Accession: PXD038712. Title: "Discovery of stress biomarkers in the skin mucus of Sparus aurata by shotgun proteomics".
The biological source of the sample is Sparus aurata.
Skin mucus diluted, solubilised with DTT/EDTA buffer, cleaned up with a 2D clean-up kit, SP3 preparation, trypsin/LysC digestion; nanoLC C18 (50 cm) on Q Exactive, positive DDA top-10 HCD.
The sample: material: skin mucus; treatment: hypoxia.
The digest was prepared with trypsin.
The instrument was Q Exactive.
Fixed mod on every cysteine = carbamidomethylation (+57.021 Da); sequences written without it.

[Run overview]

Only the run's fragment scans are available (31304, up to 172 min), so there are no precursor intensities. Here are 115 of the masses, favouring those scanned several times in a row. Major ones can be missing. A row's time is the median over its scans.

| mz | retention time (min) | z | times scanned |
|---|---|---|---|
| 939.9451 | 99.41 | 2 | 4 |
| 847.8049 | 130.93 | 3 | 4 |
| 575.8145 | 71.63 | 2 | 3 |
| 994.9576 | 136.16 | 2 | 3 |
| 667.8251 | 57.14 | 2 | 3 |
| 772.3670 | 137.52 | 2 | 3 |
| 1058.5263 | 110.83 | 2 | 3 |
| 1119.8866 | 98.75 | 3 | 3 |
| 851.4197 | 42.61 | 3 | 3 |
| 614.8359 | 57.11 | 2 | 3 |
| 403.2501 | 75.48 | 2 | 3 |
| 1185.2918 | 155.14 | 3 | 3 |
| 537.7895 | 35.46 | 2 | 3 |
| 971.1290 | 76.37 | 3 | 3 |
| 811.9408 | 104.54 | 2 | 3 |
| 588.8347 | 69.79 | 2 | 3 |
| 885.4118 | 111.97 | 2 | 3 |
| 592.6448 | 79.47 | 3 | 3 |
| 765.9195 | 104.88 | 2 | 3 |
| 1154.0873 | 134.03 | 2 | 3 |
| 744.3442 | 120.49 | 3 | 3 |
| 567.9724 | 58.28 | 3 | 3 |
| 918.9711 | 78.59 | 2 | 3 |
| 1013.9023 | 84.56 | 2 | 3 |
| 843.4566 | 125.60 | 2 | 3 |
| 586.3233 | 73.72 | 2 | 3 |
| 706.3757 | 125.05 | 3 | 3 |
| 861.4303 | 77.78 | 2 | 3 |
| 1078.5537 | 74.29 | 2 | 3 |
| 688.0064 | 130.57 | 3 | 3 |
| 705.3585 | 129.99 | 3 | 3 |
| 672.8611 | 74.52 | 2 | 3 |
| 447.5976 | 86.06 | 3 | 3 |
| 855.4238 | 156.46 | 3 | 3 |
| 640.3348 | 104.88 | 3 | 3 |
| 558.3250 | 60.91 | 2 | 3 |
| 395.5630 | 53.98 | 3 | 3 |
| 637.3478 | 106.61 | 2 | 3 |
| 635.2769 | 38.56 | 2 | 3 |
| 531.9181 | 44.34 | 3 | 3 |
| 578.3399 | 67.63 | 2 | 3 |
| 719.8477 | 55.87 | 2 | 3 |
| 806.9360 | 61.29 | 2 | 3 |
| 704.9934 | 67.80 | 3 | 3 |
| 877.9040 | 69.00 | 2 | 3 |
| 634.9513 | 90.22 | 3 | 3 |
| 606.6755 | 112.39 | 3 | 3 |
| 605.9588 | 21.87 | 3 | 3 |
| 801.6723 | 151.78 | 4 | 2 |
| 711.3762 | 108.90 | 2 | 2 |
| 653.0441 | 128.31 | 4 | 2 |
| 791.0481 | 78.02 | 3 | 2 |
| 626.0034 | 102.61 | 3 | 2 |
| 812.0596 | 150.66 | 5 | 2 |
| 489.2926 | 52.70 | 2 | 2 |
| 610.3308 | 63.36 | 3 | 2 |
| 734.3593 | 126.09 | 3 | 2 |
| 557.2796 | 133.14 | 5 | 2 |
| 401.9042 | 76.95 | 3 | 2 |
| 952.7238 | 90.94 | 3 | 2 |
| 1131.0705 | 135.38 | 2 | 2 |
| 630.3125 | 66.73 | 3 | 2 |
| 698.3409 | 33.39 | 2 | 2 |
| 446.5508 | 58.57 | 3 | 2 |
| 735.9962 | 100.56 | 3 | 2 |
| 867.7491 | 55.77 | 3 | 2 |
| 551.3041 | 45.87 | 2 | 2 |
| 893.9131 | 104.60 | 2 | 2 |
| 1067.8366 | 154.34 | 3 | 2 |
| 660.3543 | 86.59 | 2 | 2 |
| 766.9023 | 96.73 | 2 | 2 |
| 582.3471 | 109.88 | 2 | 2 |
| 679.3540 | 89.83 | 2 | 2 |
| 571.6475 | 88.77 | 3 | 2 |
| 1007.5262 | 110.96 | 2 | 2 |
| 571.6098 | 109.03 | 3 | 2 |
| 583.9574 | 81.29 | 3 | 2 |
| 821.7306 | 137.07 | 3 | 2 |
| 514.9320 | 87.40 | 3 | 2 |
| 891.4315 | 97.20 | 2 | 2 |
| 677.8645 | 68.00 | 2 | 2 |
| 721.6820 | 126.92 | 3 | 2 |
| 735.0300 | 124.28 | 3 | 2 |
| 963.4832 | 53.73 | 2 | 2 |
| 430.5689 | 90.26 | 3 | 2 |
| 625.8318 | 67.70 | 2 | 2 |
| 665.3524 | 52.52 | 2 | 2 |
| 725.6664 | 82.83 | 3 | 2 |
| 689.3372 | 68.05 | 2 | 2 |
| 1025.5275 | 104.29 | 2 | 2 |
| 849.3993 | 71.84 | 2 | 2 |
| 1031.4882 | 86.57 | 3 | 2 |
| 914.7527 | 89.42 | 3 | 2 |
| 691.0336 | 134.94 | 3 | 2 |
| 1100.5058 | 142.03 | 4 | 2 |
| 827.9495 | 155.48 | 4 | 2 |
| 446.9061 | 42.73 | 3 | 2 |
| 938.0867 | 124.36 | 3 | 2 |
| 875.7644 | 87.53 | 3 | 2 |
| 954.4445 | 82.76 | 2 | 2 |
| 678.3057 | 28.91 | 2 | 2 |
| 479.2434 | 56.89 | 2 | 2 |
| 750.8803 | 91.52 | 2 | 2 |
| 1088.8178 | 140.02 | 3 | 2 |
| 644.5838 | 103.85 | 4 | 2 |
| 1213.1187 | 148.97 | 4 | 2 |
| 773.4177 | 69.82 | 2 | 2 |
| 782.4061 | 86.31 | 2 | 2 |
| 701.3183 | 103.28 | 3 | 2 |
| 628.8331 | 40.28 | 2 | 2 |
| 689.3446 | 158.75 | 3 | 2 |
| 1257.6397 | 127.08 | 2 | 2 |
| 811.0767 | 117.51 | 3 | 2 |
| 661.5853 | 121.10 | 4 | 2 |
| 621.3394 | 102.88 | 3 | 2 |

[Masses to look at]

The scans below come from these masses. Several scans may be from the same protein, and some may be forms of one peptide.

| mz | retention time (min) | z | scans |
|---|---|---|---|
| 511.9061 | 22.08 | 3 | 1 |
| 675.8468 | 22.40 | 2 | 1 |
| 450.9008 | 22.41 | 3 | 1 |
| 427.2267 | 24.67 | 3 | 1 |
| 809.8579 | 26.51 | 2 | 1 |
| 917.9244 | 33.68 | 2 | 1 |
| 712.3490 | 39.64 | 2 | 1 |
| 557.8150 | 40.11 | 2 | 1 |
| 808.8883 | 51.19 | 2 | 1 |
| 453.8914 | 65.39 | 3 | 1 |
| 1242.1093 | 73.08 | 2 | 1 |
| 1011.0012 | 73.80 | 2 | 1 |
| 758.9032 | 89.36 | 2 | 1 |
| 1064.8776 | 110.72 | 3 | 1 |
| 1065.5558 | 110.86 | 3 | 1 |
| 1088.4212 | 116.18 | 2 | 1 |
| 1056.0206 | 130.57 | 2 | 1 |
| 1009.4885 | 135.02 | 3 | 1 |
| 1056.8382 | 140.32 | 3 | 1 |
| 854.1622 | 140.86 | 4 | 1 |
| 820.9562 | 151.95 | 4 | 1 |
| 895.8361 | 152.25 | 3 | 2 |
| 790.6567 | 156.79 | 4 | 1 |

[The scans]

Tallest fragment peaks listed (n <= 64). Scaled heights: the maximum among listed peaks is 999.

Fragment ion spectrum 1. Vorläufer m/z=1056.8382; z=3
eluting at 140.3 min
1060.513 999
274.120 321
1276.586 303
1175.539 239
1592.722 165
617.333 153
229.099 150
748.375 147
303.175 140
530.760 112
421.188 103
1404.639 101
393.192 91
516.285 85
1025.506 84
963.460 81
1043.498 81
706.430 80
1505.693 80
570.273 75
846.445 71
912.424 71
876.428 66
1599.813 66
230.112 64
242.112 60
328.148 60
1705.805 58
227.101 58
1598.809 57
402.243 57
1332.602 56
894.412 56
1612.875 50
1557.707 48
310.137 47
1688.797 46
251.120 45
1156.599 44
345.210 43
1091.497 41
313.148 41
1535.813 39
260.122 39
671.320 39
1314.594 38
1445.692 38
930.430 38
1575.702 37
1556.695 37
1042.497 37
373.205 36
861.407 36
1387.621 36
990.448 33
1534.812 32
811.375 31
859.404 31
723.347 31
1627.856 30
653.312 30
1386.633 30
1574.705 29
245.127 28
Candidates, best first:
1. AAMFPETLETGTTILSTQTDPSQMTNVQR: 0.90
From: Junction plakoglobin a (JUP, A0A671TTF4)
Assignments:
y2: 303.175
y3: 402.243
y4: 516.285
y5: 617.333
y6: 748.375
y7: 876.428
y8: 963.460
y9: 1060.513
y9++: 530.760
y10: 1175.539
y11: 1276.586
y12: 1404.639
y13: 1505.693
y14: 1592.722
y15: 1705.805
b3: 274.120
b4: 421.188
b8: 861.407
b9: 990.448
b10: 1091.497
y7-NH3: 859.404
y9-H2O: 1042.497
y12-H2O: 1386.633
y12-NH3: 1387.621
y14-H2O: 1574.705
y14-NH3: 1575.702
b13-H2O: 1332.602
b14-H2O: 1445.692
a4: 393.192
int. PE: 227.101
int. TQ: 230.112
int. TGT-H2O: 242.112
int. FP: 245.127
int. TGT: 260.122
int. PET-H2O: 310.137
int. PSQ: 313.148
int. PET: 328.148
int. GTTI: 373.205
int. PETLE: 570.273
int. PETLET: 671.320

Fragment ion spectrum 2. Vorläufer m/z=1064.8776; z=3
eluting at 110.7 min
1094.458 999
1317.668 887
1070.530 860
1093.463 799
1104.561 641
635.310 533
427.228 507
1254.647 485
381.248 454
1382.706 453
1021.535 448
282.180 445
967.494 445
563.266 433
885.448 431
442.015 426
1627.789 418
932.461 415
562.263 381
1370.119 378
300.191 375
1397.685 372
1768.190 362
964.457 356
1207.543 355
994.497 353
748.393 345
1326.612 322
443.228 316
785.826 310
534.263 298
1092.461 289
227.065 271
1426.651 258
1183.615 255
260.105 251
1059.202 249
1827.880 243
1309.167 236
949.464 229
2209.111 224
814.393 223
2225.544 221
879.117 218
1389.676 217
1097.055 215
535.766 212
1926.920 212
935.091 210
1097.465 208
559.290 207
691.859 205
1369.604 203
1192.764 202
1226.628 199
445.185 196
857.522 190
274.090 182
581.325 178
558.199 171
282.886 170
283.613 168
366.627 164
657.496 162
Candidates, best first:
1. VLSVCPSNKPAIVEAGGMQALGQHLTGSSQR: 0.99
From: Junction plakoglobin a (JUP, A0A671TTF4)
Assignments:
y5: 534.263
y6: 635.310
y7: 748.393
y8: 885.448
y8++: 443.228
y10: 1070.530
y10++: 535.766
y11: 1183.615
y12: 1254.647
y13: 1382.706
y13++: 691.859
y16: 1627.789
y16++: 814.393
y18: 1827.880
y19: 1926.920
y22++: 1104.561
y26++: 1317.668
y27++: 1397.685
b3: 300.191
b5: 559.290
y26-NH3++: 1309.167
b3-H2O: 282.180
b4-H2O: 381.248
b9-H2O: 967.494
p-NH3+++: 1059.202
int. VC: 260.105
int. PSNK: 427.228
int. PAIVEA: 581.325

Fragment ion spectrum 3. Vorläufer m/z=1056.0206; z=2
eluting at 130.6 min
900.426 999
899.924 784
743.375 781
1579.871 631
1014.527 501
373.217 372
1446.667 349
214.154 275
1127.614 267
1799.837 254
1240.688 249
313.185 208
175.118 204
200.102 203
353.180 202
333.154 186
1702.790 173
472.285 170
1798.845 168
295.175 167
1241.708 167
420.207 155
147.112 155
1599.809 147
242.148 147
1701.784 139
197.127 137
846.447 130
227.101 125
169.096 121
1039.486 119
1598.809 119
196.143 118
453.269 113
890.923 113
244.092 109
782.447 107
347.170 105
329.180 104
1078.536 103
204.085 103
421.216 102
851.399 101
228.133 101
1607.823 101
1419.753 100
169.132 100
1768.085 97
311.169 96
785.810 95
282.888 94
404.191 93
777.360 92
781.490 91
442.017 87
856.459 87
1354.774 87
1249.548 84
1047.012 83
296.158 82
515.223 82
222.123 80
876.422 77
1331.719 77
Candidates, best first:
1. QIAPPGTPYFYVELDSGEK: 0.99
From: CWF19-like protein 1 (CWF19L1, A0A671YAG3)
Assignments:
y1: 147.112
y4: 420.207
y7: 777.360
y8: 876.422
y9: 1039.486
y12: 1446.667
y15: 1701.784
y15++: 851.399
y16: 1798.845
y16++: 899.924
b2: 242.148
b3: 313.185
y16-H2O++: 890.923
b3-H2O: 295.175
b3-NH3: 296.158
a2: 214.154
p-H2O++: 1047.012
int. PPGT: 353.180
y16++ iso1: 900.426
y15 iso1: 1702.790
y16 iso1: 1799.837

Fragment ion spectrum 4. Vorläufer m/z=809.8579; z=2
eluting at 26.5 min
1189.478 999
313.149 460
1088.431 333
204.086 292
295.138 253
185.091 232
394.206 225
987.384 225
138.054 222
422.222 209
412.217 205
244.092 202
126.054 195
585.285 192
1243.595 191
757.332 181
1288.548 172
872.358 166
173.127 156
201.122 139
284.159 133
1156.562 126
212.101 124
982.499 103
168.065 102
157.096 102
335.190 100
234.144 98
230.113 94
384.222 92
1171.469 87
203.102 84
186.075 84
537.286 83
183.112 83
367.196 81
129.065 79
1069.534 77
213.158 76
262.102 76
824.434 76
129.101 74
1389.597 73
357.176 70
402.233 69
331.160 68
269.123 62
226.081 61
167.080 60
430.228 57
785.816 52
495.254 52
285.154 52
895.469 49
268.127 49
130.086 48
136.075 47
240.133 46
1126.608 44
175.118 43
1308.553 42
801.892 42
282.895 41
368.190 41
Candidates, best first:
1. GATTVTTDDGDYSTSK: 0.99
From: Junction plakoglobin a (JUP, A0A671TTF4)
Assignments:
y2: 234.144
y3: 335.190
y4: 422.222
y5: 585.285
y7: 757.332
y8: 872.358
y9: 987.384
y10: 1088.431
y11: 1189.478
y12: 1288.548
y13: 1389.597
b2: 129.065
b3: 230.113
b4: 331.160
b5: 430.228
y1-H2O: 129.101
y1-NH3: 130.086
y11-H2O: 1171.469
b3-H2O: 212.101
b4-H2O: 313.149
b5-H2O: 412.217
a5: 402.233
int. TV-CO: 173.127
int. TV-H2O: 183.112
int. TT-H2O: 185.091
int. TV: 201.122
int. TT: 203.102
immonium Y: 136.075

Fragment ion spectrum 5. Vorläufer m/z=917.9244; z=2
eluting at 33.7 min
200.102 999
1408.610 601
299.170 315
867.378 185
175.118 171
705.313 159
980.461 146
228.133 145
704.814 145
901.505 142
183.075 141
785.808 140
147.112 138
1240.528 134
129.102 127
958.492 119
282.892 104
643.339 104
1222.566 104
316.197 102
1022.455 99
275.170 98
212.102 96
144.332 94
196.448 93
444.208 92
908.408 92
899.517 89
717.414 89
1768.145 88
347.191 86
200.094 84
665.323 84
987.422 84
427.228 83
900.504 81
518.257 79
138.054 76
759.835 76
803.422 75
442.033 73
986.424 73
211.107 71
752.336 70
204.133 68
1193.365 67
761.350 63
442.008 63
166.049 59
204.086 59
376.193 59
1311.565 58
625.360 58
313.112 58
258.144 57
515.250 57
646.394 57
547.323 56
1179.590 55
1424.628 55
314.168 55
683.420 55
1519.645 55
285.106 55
Candidates, best first:
1. AQVQPASMNTQNSMAEK: 0.99
From: Septin 12 (septin12, A0A671VQX8)
Assignments:
y1: 147.112
y3: 347.191
y8: 908.408
y9: 1022.455
y11: 1240.528
y12: 1311.565
y13: 1408.610
y13++: 704.814
b2: 200.102
b3: 299.170
b4: 427.228
y1-H2O: 129.102
y2-H2O: 258.144
y14-NH3: 1519.645
y14-H2O++: 759.835
b2-NH3: 183.075
b7-NH3: 665.323
int. QV: 228.133
y13++ iso1: 705.313

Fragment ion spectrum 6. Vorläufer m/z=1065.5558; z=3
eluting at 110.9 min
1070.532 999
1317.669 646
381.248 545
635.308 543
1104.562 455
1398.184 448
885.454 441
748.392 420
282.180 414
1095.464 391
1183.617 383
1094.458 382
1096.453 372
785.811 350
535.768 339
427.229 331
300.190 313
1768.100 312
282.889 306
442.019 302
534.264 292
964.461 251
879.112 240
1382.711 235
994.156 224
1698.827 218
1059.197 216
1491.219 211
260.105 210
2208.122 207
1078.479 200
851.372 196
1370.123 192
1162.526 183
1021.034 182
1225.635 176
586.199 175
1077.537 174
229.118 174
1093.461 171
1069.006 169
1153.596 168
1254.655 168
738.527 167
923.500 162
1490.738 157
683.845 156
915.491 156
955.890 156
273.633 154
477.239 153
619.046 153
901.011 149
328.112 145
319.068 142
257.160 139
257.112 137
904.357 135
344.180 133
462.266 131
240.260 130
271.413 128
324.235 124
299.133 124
Candidates, best first:
1. VLSVCPSNKPAIVEAGGMQALGQHLTGSSQR with an M+2 precursor: 0.99
From: Junction plakoglobin a (JUP, A0A671TTF4)
Assignments:
y4: 477.239
y5: 534.264
y6: 635.308
y7: 748.392
y8: 885.454
y10: 1070.532
y10++: 535.768
y11: 1183.617
y12: 1254.655
y13: 1382.711
y17: 1698.827
y22: 2208.122
y22++: 1104.562
y24++: 1225.635
y26++: 1317.669
y29++: 1490.738
y29+++: 994.156
b3: 300.190
b11: 1153.596
b3-H2O: 282.180
b4-H2O: 381.248
p-NH3+++: 1059.197
int. VE: 229.118
int. VC: 260.105
int. PSN: 299.133
int. PSNK: 427.229

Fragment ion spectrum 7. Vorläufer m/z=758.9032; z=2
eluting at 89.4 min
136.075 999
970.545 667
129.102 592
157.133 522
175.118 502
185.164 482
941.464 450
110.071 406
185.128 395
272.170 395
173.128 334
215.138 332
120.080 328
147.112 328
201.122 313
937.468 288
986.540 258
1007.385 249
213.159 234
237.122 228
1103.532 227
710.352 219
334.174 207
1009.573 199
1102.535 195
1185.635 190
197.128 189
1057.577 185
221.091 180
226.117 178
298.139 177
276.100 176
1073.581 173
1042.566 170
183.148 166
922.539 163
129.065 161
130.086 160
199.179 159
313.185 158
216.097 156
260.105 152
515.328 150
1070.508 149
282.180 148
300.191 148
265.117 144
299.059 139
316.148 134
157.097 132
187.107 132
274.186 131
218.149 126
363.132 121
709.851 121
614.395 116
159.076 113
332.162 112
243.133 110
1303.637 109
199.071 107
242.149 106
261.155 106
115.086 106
Candidates, best first:
1. ALM(+15.99)QSPQMVAAVVR: 0.99
From: Junction plakoglobin a (JUP, A0A671TTF4)
Assignments:
y1: 175.118
y2: 274.186
y5: 515.328
y6: 614.395
y9: 970.545
y10: 1057.577
y11: 1185.635
b2: 185.128
b3: 332.162
a2: 157.133

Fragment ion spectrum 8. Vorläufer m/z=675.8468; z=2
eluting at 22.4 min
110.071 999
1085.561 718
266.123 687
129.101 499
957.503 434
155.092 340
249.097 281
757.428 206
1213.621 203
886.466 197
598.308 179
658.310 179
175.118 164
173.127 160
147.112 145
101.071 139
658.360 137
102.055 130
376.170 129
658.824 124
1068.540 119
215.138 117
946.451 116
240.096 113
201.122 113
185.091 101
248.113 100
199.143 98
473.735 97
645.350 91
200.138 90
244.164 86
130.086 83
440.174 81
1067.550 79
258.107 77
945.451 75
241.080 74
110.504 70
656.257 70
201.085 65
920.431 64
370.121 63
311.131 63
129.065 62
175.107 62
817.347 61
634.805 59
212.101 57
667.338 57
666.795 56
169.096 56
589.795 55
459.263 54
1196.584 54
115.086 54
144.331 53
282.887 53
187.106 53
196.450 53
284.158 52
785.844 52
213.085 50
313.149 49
Candidates, best first:
1. HQQAEVAQNAVR: 0.99
From: Junction plakoglobin a (JUP, A0A671TTF4)
Assignments:
y1: 175.118
y4: 459.263
y6: 658.360
y7: 757.428
y8: 886.466
y9: 957.503
y10: 1085.561
y11: 1213.621
b2: 266.123
y10-H2O: 1067.550
y10-NH3: 1068.540
y11-NH3: 1196.584
y11-H2O++: 598.308
b2-H2O: 248.113
b2-NH3: 249.097
b3-H2O: 376.170
int. AE: 201.085
immonium Q: 101.071
immonium E: 102.055
immonium H: 110.071

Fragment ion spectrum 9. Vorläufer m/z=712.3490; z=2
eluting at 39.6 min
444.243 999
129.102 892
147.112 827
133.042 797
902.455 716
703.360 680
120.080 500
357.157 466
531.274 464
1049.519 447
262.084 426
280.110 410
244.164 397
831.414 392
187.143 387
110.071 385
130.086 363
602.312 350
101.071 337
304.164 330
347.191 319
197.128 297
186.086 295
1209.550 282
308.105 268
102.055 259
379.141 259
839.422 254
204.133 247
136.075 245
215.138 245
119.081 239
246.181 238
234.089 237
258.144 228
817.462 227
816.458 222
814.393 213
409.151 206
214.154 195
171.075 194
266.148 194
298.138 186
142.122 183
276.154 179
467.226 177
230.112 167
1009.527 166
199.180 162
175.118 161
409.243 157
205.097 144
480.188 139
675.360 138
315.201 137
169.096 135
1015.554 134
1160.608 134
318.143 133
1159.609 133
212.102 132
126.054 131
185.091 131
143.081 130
Candidates, best first:
1. ITCFAQTASPAEK: 0.99
From: Fascin (FSCN1, A0A671TV03)
Assignments:
y1: 147.112
y2: 276.154
y3: 347.191
y4: 444.243
y5: 531.274
y6: 602.312
y7: 703.360
y8: 831.414
y9: 902.455
y10: 1049.519
y11: 1209.550
b2: 215.138
y1-H2O: 129.102
y1-NH3: 130.086
y2-H2O: 258.144
y8-NH3: 814.393
b2-H2O: 197.128
b3-H2O: 357.157
a2: 187.143
int. PA: 169.096
int. SP: 185.091
int. QT-H2O: 212.102
int. QT: 230.112
int. TC-CO: 234.089
int. TC: 262.084
int. CF-CO: 280.110
int. PAE: 298.138
int. CF: 308.105
int. CFA: 379.141
int. TCF: 409.151
int. TCFA: 480.188
immonium Q: 101.071
immonium E: 102.055
immonium F: 120.080
immonium C(cam): 133.042

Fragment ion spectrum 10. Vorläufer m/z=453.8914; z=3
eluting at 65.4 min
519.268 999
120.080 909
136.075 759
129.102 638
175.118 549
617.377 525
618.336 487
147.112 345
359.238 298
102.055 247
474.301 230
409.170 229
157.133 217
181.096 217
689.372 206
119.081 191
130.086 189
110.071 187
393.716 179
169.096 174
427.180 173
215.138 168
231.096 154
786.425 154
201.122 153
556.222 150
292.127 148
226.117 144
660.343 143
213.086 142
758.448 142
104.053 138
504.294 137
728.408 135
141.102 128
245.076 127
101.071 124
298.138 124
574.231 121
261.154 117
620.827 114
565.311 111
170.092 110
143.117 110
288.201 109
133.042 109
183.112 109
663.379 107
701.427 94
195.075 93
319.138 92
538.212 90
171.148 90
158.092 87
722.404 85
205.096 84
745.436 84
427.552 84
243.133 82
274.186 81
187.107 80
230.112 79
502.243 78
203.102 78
Candidates, best first:
1. EDVTEPAVCALR: 0.99
From: Junction plakoglobin a (JUP, A0A671TTF4)
Assignments:
y1: 175.118
y2: 288.201
y3: 359.238
y4: 519.268
y5: 618.336
y6: 689.372
y7: 786.425
y7++: 393.716
b2: 245.076
b5: 574.231
y1-NH3: 158.092
y4-NH3: 502.243
b4-H2O: 427.180
b5-H2O: 556.222
a1: 102.055
int. EPA: 298.138
immonium C(cam): 133.042

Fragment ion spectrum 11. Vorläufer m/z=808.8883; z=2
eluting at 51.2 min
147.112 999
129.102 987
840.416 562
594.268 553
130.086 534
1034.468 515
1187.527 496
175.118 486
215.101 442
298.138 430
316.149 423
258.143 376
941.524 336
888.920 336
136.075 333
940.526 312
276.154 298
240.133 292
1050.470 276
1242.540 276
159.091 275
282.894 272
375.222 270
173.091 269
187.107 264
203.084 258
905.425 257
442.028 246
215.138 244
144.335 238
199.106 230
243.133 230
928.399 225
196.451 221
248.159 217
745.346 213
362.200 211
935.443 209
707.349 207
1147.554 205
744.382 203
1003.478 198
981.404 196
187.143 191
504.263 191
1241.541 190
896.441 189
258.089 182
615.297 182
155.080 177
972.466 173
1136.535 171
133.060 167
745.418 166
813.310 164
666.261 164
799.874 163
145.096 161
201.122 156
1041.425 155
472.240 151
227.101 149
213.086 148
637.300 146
Candidates, best first:
1. DVTIHDCGTIEVEK with an M+1 precursor: 0.90
From: Peptidyl-prolyl cis-trans isomerase (PPIB, A0A671WUB1)
Assignments:
y1: 147.112
y2: 276.154
y3: 375.222
y4: 504.263
y8: 935.443
y9: 1050.470
y10: 1187.527
y10++: 594.268
b2: 215.101
b3: 316.149
b11: 1241.541
y1-H2O: 129.102
y1-NH3: 130.086
y2-H2O: 258.143
b3-H2O: 298.138
b9-H2O: 981.404
a2: 187.107
p-NH3++: 799.874
b11 iso1: 1242.540

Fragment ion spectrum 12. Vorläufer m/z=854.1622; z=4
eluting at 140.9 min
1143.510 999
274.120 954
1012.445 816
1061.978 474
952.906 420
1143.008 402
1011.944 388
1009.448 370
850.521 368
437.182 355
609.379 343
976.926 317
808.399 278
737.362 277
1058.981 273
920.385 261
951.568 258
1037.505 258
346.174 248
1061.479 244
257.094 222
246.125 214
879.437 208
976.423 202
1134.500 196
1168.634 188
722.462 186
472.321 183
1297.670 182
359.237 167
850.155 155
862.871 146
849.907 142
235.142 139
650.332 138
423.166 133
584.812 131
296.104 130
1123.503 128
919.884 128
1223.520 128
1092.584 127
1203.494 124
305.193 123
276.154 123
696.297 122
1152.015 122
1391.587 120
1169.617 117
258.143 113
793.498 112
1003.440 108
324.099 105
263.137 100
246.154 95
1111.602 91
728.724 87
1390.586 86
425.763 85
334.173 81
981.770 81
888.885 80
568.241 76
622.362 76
Candidates, best first:
1. HGSSAQQTYQDGVRMEEIVEGCTGALHILAR: 0.99
From: Junction plakoglobin a (JUP, A0A671TTF4)
Assignments:
y2: 246.154
y3: 359.237
y4: 472.321
y5: 609.379
y5++: 305.193
y6: 722.462
y7: 793.498
y8: 850.521
y8++: 425.763
y9: 951.568
y10: 1111.602
y11++: 584.812
y12: 1297.670
b6: 568.241
b7: 696.297
b11: 1203.494
b17++: 952.906
b18++: 1009.448
b19++: 1058.981
b20++: 1123.503
b21++: 1152.015
b21-H2O++: 1143.008
b21-NH3++: 1143.510
b22-NH3++: 1223.520
p-NH3++++: 849.907
p-NH3++++ iso1: 850.155

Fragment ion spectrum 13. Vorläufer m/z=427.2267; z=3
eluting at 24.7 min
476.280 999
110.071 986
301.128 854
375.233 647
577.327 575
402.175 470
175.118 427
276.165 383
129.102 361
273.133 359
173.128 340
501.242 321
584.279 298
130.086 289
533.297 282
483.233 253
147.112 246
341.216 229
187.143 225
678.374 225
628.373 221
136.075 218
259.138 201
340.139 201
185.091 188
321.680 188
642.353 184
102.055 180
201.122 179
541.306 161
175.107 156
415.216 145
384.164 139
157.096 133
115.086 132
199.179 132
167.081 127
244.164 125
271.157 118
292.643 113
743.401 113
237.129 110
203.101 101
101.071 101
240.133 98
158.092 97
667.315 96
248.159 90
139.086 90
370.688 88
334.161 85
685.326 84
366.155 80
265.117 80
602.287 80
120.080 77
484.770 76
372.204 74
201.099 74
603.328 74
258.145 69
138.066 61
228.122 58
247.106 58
Candidates, best first:
1. HYTVTTTTVTR: 0.99
From: Junction plakoglobin a (JUP, A0A671TTF4)
Assignments:
y1: 175.118
y2: 276.165
y3: 375.233
y4: 476.280
y5: 577.327
y6: 678.374
b2: 301.128
b3: 402.175
b4: 501.242
b5: 602.287
y1-NH3: 158.092
y2-NH3: 259.138
b3-H2O: 384.164
b4-H2O: 483.233
b5-H2O: 584.279
b5-H2O++: 292.643
b6-H2O: 685.326
a2: 273.133
int. TV-CO: 173.128
int. TT-CO: 175.107
int. TT-H2O: 185.091
int. TV: 201.122
int. TT: 203.101
int. YT-H2O: 247.106
int. YT: 265.117
immonium H: 110.071
immonium Y: 136.075

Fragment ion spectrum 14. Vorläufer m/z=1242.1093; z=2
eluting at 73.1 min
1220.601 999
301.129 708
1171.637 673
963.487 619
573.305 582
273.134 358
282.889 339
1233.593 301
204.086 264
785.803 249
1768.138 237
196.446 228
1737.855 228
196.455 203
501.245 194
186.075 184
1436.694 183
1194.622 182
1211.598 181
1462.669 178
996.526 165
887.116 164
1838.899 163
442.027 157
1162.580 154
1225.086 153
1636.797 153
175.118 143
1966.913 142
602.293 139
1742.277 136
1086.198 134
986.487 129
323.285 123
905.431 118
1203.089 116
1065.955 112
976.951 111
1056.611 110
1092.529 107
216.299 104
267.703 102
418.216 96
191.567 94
Candidates, best first:
1. HYTVTTTTVTREEPNTEFVTR with an M+1 precursor: 0.90
From: Junction plakoglobin a (JUP, A0A671TTF4)
Assignments:
y1: 175.118
y8: 963.487
y9: 1092.529
b2: 301.129
b4: 501.245
b5: 602.293
b8: 905.431
b9-H2O: 986.487
a2: 273.134

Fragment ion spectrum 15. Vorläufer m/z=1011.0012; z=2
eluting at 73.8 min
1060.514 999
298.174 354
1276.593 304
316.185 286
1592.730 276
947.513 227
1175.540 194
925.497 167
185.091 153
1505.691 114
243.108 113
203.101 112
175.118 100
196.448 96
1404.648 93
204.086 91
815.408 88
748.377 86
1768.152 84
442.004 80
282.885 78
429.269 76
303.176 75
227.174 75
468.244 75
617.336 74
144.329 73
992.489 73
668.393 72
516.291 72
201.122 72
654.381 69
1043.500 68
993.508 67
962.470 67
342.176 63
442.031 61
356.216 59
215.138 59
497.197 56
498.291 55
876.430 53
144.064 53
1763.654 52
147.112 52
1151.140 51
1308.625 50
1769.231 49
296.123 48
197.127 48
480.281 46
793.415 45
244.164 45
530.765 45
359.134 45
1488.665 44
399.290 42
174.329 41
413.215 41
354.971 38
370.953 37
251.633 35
Relative to scan 1, this peptide measures about 1147.50 Da lighter. The peaks in common include scan 1's y5, y6, y7, y9, y9++, y10, y11 and y14.
Candidates, best first:
1. TTILSTQTDPSQMTNVQR: 0.99
From: Junction plakoglobin a (JUP, A0A671TTF4)
Assignments:
y1: 175.118
y2: 303.176
y4: 516.291
y5: 617.336
y6: 748.377
y7: 876.430
y9: 1060.514
y9++: 530.765
y10: 1175.540
y11: 1276.593
y14: 1592.730
b2: 203.101
b3: 316.185
b4: 429.269
b13: 1404.648
b14: 1505.691
y9-NH3: 1043.500
b2-H2O: 185.091
b3-H2O: 298.174
b5-H2O: 498.291
b14-NH3: 1488.665
int. TI-H2O: 197.127
int. LS: 201.122
int. TI: 215.138
int. IL: 227.174
int. NVQ: 342.176

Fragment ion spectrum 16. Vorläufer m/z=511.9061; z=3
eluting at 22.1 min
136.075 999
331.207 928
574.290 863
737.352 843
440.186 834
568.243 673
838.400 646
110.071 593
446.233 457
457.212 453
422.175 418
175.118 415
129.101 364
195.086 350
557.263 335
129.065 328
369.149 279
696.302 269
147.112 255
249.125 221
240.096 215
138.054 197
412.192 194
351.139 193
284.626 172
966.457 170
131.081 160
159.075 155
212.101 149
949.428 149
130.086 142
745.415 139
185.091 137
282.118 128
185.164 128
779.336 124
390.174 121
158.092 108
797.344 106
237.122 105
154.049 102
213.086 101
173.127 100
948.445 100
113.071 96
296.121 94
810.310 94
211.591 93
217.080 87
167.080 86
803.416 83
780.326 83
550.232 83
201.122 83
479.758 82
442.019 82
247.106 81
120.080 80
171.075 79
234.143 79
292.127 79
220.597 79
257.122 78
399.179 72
Candidates, best first:
1. HGSSAQQTYQDGVR: 0.99
From: Junction plakoglobin a (JUP, A0A671TTF4)
Assignments:
y1: 175.118
y3: 331.207
y4: 446.233
y5: 574.290
y6: 737.352
y7: 838.400
y8: 966.457
b2: 195.086
b3: 282.118
b4: 369.149
b5: 440.186
b5++: 220.597
b6: 568.243
b6++: 284.626
b7: 696.302
b8: 797.344
b8++: 399.179
y1-NH3: 158.092
y5-NH3: 557.263
y8-H2O: 948.445
y8-NH3: 949.428
b4-H2O: 351.139
b5-H2O: 422.175
b5-H2O++: 211.591
b6-H2O: 550.232
b8-H2O: 779.336
b8-NH3: 780.326
b8-H2O++: 390.174
a5: 412.192
int. SA-CO: 131.081
int. SA: 159.075
int. QQ: 257.122
int. YQ: 292.127
immonium H: 110.071
immonium Y: 136.075

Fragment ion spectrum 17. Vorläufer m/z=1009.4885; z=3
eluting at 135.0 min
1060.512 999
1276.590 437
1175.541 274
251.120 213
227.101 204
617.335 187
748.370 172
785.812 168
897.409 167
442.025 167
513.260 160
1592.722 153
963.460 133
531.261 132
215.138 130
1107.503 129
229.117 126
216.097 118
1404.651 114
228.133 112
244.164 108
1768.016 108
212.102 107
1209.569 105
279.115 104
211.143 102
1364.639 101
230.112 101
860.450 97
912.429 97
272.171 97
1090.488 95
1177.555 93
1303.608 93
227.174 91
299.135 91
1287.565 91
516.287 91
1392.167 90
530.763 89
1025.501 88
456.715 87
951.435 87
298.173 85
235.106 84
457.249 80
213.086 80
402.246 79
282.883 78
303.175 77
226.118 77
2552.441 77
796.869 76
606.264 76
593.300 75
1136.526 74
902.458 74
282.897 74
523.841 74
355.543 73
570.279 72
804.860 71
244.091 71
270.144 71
Against scan 1, this peptide measures about 142.05 Da lighter. Shared peaks include scan 1's y6, y8, y9, y9++, y10, y11, y12 and y14.
Candidates, best first:
1. MFPETLETGTTILSTQTDPSQMTNVQR: 0.99
From: Junction plakoglobin a (JUP, A0A671TTF4)
Assignments:
y2: 303.175
y3: 402.246
y4: 516.287
y5: 617.335
y6: 748.370
y8: 963.460
y9: 1060.512
y9++: 530.763
y10: 1175.541
y11: 1276.590
y12: 1404.651
y14: 1592.722
y14++: 796.869
b2: 279.115
b5: 606.264
b10: 1107.503
b12-H2O: 1303.608
a2: 251.120
int. TQ-H2O: 212.102
int. DP: 213.086
int. TL: 215.138
int. SQ: 216.097
int. PE: 227.101
int. IL: 227.174
int. VQ: 228.133
int. TQ: 230.112
int. PETLE: 570.279

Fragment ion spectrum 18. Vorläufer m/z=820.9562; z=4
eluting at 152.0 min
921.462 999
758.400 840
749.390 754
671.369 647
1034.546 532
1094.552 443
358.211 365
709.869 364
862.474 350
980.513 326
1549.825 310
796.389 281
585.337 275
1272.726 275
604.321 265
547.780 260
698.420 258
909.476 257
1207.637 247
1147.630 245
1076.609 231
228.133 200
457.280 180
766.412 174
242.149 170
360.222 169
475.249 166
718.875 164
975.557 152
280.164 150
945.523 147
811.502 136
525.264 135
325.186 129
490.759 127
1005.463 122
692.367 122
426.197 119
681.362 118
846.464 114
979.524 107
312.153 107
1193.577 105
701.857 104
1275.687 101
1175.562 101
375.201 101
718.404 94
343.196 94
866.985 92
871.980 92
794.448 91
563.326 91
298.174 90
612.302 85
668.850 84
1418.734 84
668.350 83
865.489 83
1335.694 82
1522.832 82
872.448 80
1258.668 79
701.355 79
Candidates, best first:
1. DPINRAEIANLQTIPLFVQLLYSPVDNVK: 0.99
From: Junction plakoglobin a (JUP, A0A671TTF4)
Assignments:
y3: 360.222
y4: 475.249
y6: 671.369
y7: 758.400
y8: 921.462
y9: 1034.546
y10: 1147.630
y11: 1275.687
b7: 796.389
b8: 909.476
b9: 980.513
b9++: 490.759
b10: 1094.552
b10++: 547.780
b11: 1207.637
b11++: 604.321
b12: 1335.694
b12++: 668.350
b13++: 718.875
b14: 1549.825
y3-NH3: 343.196
y11-NH3: 1258.668
b13-H2O: 1418.734
b13-H2O++: 709.869
b14-H2O++: 766.412
a3: 298.174
int. IN: 228.133
int. LQ: 242.149
int. PVD: 312.153
int. PIN: 325.186
int. PLF: 358.211
int. FVQ: 375.201
int. PVDN: 426.197
int. PLFV: 457.280
int. PVDNV: 525.264
int. PLFVQ: 585.337
int. PINRAE: 681.362
int. PLFVQL: 698.420
b12++ iso1: 668.850

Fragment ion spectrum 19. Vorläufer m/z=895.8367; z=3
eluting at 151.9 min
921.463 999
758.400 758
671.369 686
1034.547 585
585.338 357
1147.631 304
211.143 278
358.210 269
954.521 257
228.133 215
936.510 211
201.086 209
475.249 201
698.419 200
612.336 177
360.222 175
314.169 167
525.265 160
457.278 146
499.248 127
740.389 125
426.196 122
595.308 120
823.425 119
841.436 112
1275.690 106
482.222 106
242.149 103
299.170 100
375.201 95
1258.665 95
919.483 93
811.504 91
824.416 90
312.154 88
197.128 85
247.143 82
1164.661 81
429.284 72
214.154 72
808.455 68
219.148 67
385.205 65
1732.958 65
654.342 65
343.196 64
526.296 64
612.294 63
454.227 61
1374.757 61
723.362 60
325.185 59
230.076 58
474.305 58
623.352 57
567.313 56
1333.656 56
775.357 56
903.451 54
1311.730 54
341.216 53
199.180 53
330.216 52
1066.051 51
Against scan 18, this peptide measures about 595.31 Da lighter. Shared peaks include scan 18's y3, y4, y6, y7, y8, y9, y10 and y11. Shifted by that mass: that scan's b7 to 201.086 (b2 here), b8 to 314.169 (b3 here), b9 to 385.205 (b4 here), b10 to 499.248 (b5 here), b11 to 612.336 (b6 here).
Candidates, best first:
1. AEIANLQTIPLFVQLLYSPVDNVK: 0.99
From: Junction plakoglobin a (JUP, A0A671TTF4)
Assignments:
y3: 360.222
y4: 475.249
y6: 671.369
y7: 758.400
y8: 921.463
y9: 1034.547
y10: 1147.631
y11: 1275.690
y12: 1374.757
b2: 201.086
b3: 314.169
b4: 385.205
b5: 499.248
b6: 612.336
b7: 740.389
b8: 841.436
b9: 954.521
b11: 1164.661
b12: 1311.730
y3-NH3: 343.196
y6-NH3: 654.342
y8-H2O: 903.451
y11-NH3: 1258.665
b5-NH3: 482.222
b6-NH3: 595.308
b7-NH3: 723.362
b8-H2O: 823.425
b8-NH3: 824.416
b9-H2O: 936.510
int. PV: 197.128
int. IP: 211.143
int. LQ-CO: 214.154
int. FV-CO: 219.148
int. NL: 228.133
int. DN: 230.076
int. LQ: 242.149
int. FV: 247.143
int. IAN: 299.170
int. PVD: 312.154
int. VQL: 341.216
int. PLF: 358.210
int. FVQ: 375.201
int. PVDN: 426.196
int. PLFV: 457.278
int. PVDNV: 525.265
int. PLFVQ: 585.338
int. PLFVQL: 698.419

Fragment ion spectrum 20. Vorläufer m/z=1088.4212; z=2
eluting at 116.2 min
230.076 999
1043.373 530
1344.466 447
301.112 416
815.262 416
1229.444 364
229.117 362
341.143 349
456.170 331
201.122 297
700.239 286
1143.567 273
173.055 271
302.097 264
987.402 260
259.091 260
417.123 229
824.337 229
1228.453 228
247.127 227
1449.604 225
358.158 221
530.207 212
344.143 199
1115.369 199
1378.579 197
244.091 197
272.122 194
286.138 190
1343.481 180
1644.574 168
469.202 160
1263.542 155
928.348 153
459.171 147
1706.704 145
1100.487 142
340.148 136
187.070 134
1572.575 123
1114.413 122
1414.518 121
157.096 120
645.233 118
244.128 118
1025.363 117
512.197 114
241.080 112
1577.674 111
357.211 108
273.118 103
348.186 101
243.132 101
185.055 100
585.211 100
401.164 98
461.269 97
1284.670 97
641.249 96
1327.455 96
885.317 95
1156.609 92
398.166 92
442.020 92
Candidates, best first: no peptide assigned
A peptide near this m/z would explain some peaks: EEVLEQADYLYSCAETEK/2 at m/z 1088.98, with b2 259.091, b3 358.158, y8 987.402, y9 1100.487, y11 1378.579, y13 1577.674

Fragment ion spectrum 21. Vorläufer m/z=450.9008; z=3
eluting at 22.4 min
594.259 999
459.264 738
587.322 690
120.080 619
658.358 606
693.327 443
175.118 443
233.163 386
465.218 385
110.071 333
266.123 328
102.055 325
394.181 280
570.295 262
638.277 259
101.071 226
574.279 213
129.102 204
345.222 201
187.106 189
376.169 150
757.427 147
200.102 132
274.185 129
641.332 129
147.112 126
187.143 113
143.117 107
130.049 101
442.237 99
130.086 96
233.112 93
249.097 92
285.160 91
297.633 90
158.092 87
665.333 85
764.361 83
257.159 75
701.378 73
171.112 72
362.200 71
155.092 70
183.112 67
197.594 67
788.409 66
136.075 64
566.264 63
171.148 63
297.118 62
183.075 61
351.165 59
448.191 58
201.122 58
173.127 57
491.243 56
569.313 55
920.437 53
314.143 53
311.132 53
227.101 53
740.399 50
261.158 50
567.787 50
Same neutral mass as scan 8, in a different charge state and at about the same time. Shared peaks include that scan's b2, y1, y4, y6 and y7.
Candidates, best first:
1. HQQAEVAQNAVR: 0.99
From: Junction plakoglobin a (JUP, A0A671TTF4)
Assignments:
y1: 175.118
y2: 274.185
y3: 345.222
y4: 459.264
y5: 587.322
y6: 658.358
y7: 757.427
b2: 266.123
b3: 394.181
b3++: 197.594
b4: 465.218
b4++: 233.112
b5: 594.259
b5++: 297.633
b6: 693.327
b7: 764.361
y1-NH3: 158.092
y2-NH3: 257.159
y4-NH3: 442.237
y5-NH3: 570.295
y6-NH3: 641.332
y7-NH3: 740.399
b2-NH3: 249.097
b3-H2O: 376.169
b4-NH3: 448.191
a5: 566.264
a6: 665.333
int. VA-CO: 143.117
int. VA: 171.112
int. QA: 200.102
int. AQN: 314.143
immonium Q: 101.071
immonium E: 102.055
immonium H: 110.071

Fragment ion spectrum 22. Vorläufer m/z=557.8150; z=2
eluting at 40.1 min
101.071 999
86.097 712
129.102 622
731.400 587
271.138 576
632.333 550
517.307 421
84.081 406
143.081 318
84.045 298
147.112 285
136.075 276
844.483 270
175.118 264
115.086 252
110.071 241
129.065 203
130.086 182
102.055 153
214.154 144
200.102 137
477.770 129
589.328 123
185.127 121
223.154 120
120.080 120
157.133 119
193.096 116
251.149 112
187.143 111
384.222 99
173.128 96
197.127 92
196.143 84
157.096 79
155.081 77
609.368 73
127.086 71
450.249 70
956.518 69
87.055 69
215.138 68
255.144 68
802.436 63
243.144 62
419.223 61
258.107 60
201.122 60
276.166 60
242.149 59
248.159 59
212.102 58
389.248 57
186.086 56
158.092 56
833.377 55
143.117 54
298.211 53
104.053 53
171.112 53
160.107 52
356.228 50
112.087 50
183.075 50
Candidates, best first:
1. AAQIVN(+0.98)QLTR: 0.98
From: Junction plakoglobin a (JUP, A0A671TTF4)
Assignments:
y1: 175.118
y2: 276.166
y3: 389.248
y4: 517.307
y5: 632.333
y6: 731.400
y7: 844.483
b2: 143.081
b3: 271.138
b4: 384.222
y1-NH3: 158.092
y8-H2O++: 477.770
a2: 115.086
a3: 243.144
a4: 356.228
immonium Q-NH3: 84.045
immonium L/I: 86.097
immonium Q: 101.071
immonium R-NH3: 112.087

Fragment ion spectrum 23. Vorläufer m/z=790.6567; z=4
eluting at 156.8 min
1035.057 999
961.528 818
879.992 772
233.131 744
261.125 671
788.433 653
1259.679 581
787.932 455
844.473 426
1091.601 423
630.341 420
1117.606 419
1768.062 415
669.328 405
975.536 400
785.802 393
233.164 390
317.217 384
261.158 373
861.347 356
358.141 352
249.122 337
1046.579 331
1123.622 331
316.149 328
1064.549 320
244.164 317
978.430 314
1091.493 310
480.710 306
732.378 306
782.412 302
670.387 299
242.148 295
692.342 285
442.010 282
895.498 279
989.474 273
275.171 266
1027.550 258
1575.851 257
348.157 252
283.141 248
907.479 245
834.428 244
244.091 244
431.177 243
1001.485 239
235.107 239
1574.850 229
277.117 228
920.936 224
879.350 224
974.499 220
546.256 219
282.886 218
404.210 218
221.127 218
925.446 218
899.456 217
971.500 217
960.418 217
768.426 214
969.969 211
Candidates, best first:
1. M(+15.99)LSSPMESVLFYAITTLHNLLLHQEGAK: 0.90
From: Junction plakoglobin a (JUP, A0A671TTF4)
Assignments:
y3: 275.171
y4: 404.210
y6: 669.328
y7: 782.412
y8: 895.498
y11: 1259.679
y11++: 630.341
y14: 1574.850
y14++: 787.932
y15++: 844.473
y16++: 879.992
y17++: 961.528
y18++: 1035.057
y19++: 1091.601
b2: 261.125
b3: 348.157
b8: 879.350
b9: 978.430
b10: 1091.493
b8-H2O: 861.347
b9-H2O: 960.418
a2: 233.131
int. LF-CO: 233.164
int. YA: 235.107
int. LF: 261.158
int. ESV: 316.149
int. PME: 358.141
y14++ iso1: 788.433
y14 iso1: 1575.851

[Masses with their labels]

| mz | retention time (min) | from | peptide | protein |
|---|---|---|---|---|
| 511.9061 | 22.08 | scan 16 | HGSSAQQTYQDGVR | JUP |
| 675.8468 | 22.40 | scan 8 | HQQAEVAQNAVR | JUP |
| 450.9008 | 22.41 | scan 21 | HQQAEVAQNAVR | JUP |
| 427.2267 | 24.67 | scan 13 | HYTVTTTTVTR | JUP |
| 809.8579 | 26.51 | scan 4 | GATTVTTDDGDYSTSK | JUP |
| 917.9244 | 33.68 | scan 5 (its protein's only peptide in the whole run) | AQVQPASMNTQNSMAEK | septin12 (rests on one peptide) |
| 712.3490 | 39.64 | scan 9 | ITCFAQTASPAEK | FSCN1 |
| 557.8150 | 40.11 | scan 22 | AAQIVN(+0.98)QLTR | JUP |
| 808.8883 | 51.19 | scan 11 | DVTIHDCGTIEVEK with an M+1 precursor | PPIB |
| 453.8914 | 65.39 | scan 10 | EDVTEPAVCALR | JUP |
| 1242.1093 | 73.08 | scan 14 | HYTVTTTTVTREEPNTEFVTR with an M+1 precursor | JUP |
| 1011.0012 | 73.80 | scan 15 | TTILSTQTDPSQMTNVQR | JUP |
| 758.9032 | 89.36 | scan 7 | ALM(+15.99)QSPQMVAAVVR | JUP |
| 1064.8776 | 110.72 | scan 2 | VLSVCPSNKPAIVEAGGMQALGQHLTGSSQR | JUP |
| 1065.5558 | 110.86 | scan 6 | VLSVCPSNKPAIVEAGGMQALGQHLTGSSQR with an M+2 precursor | JUP |
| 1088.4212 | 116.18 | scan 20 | no label | - |
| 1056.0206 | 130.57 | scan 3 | QIAPPGTPYFYVELDSGEK | CWF19L1 |
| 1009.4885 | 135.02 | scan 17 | MFPETLETGTTILSTQTDPSQMTNVQR | JUP |
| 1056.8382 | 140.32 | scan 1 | AAMFPETLETGTTILSTQTDPSQMTNVQR | JUP |
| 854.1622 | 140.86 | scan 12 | HGSSAQQTYQDGVRMEEIVEGCTGALHILAR | JUP |
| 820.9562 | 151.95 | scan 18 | DPINRAEIANLQTIPLFVQLLYSPVDNVK | JUP |
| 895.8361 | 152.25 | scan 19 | AEIANLQTIPLFVQLLYSPVDNVK | JUP |
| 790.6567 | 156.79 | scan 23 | M(+15.99)LSSPMESVLFYAITTLHNLLLHQEGAK | JUP |

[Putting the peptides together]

- Scans 1, 2, 4, 6, 7, 8, 10, 12, 13, 14, 15, 16, 17, 18, 19, 21, 22 and 23: 16 peptides of Junction plakoglobin a (JUP, A0A671TTF4). These scans cover residues 32-68, 74-102, 149-158, 165-178, 221-248, 324-354, 436-447, 453-464 and 528-587 of its 724 residues.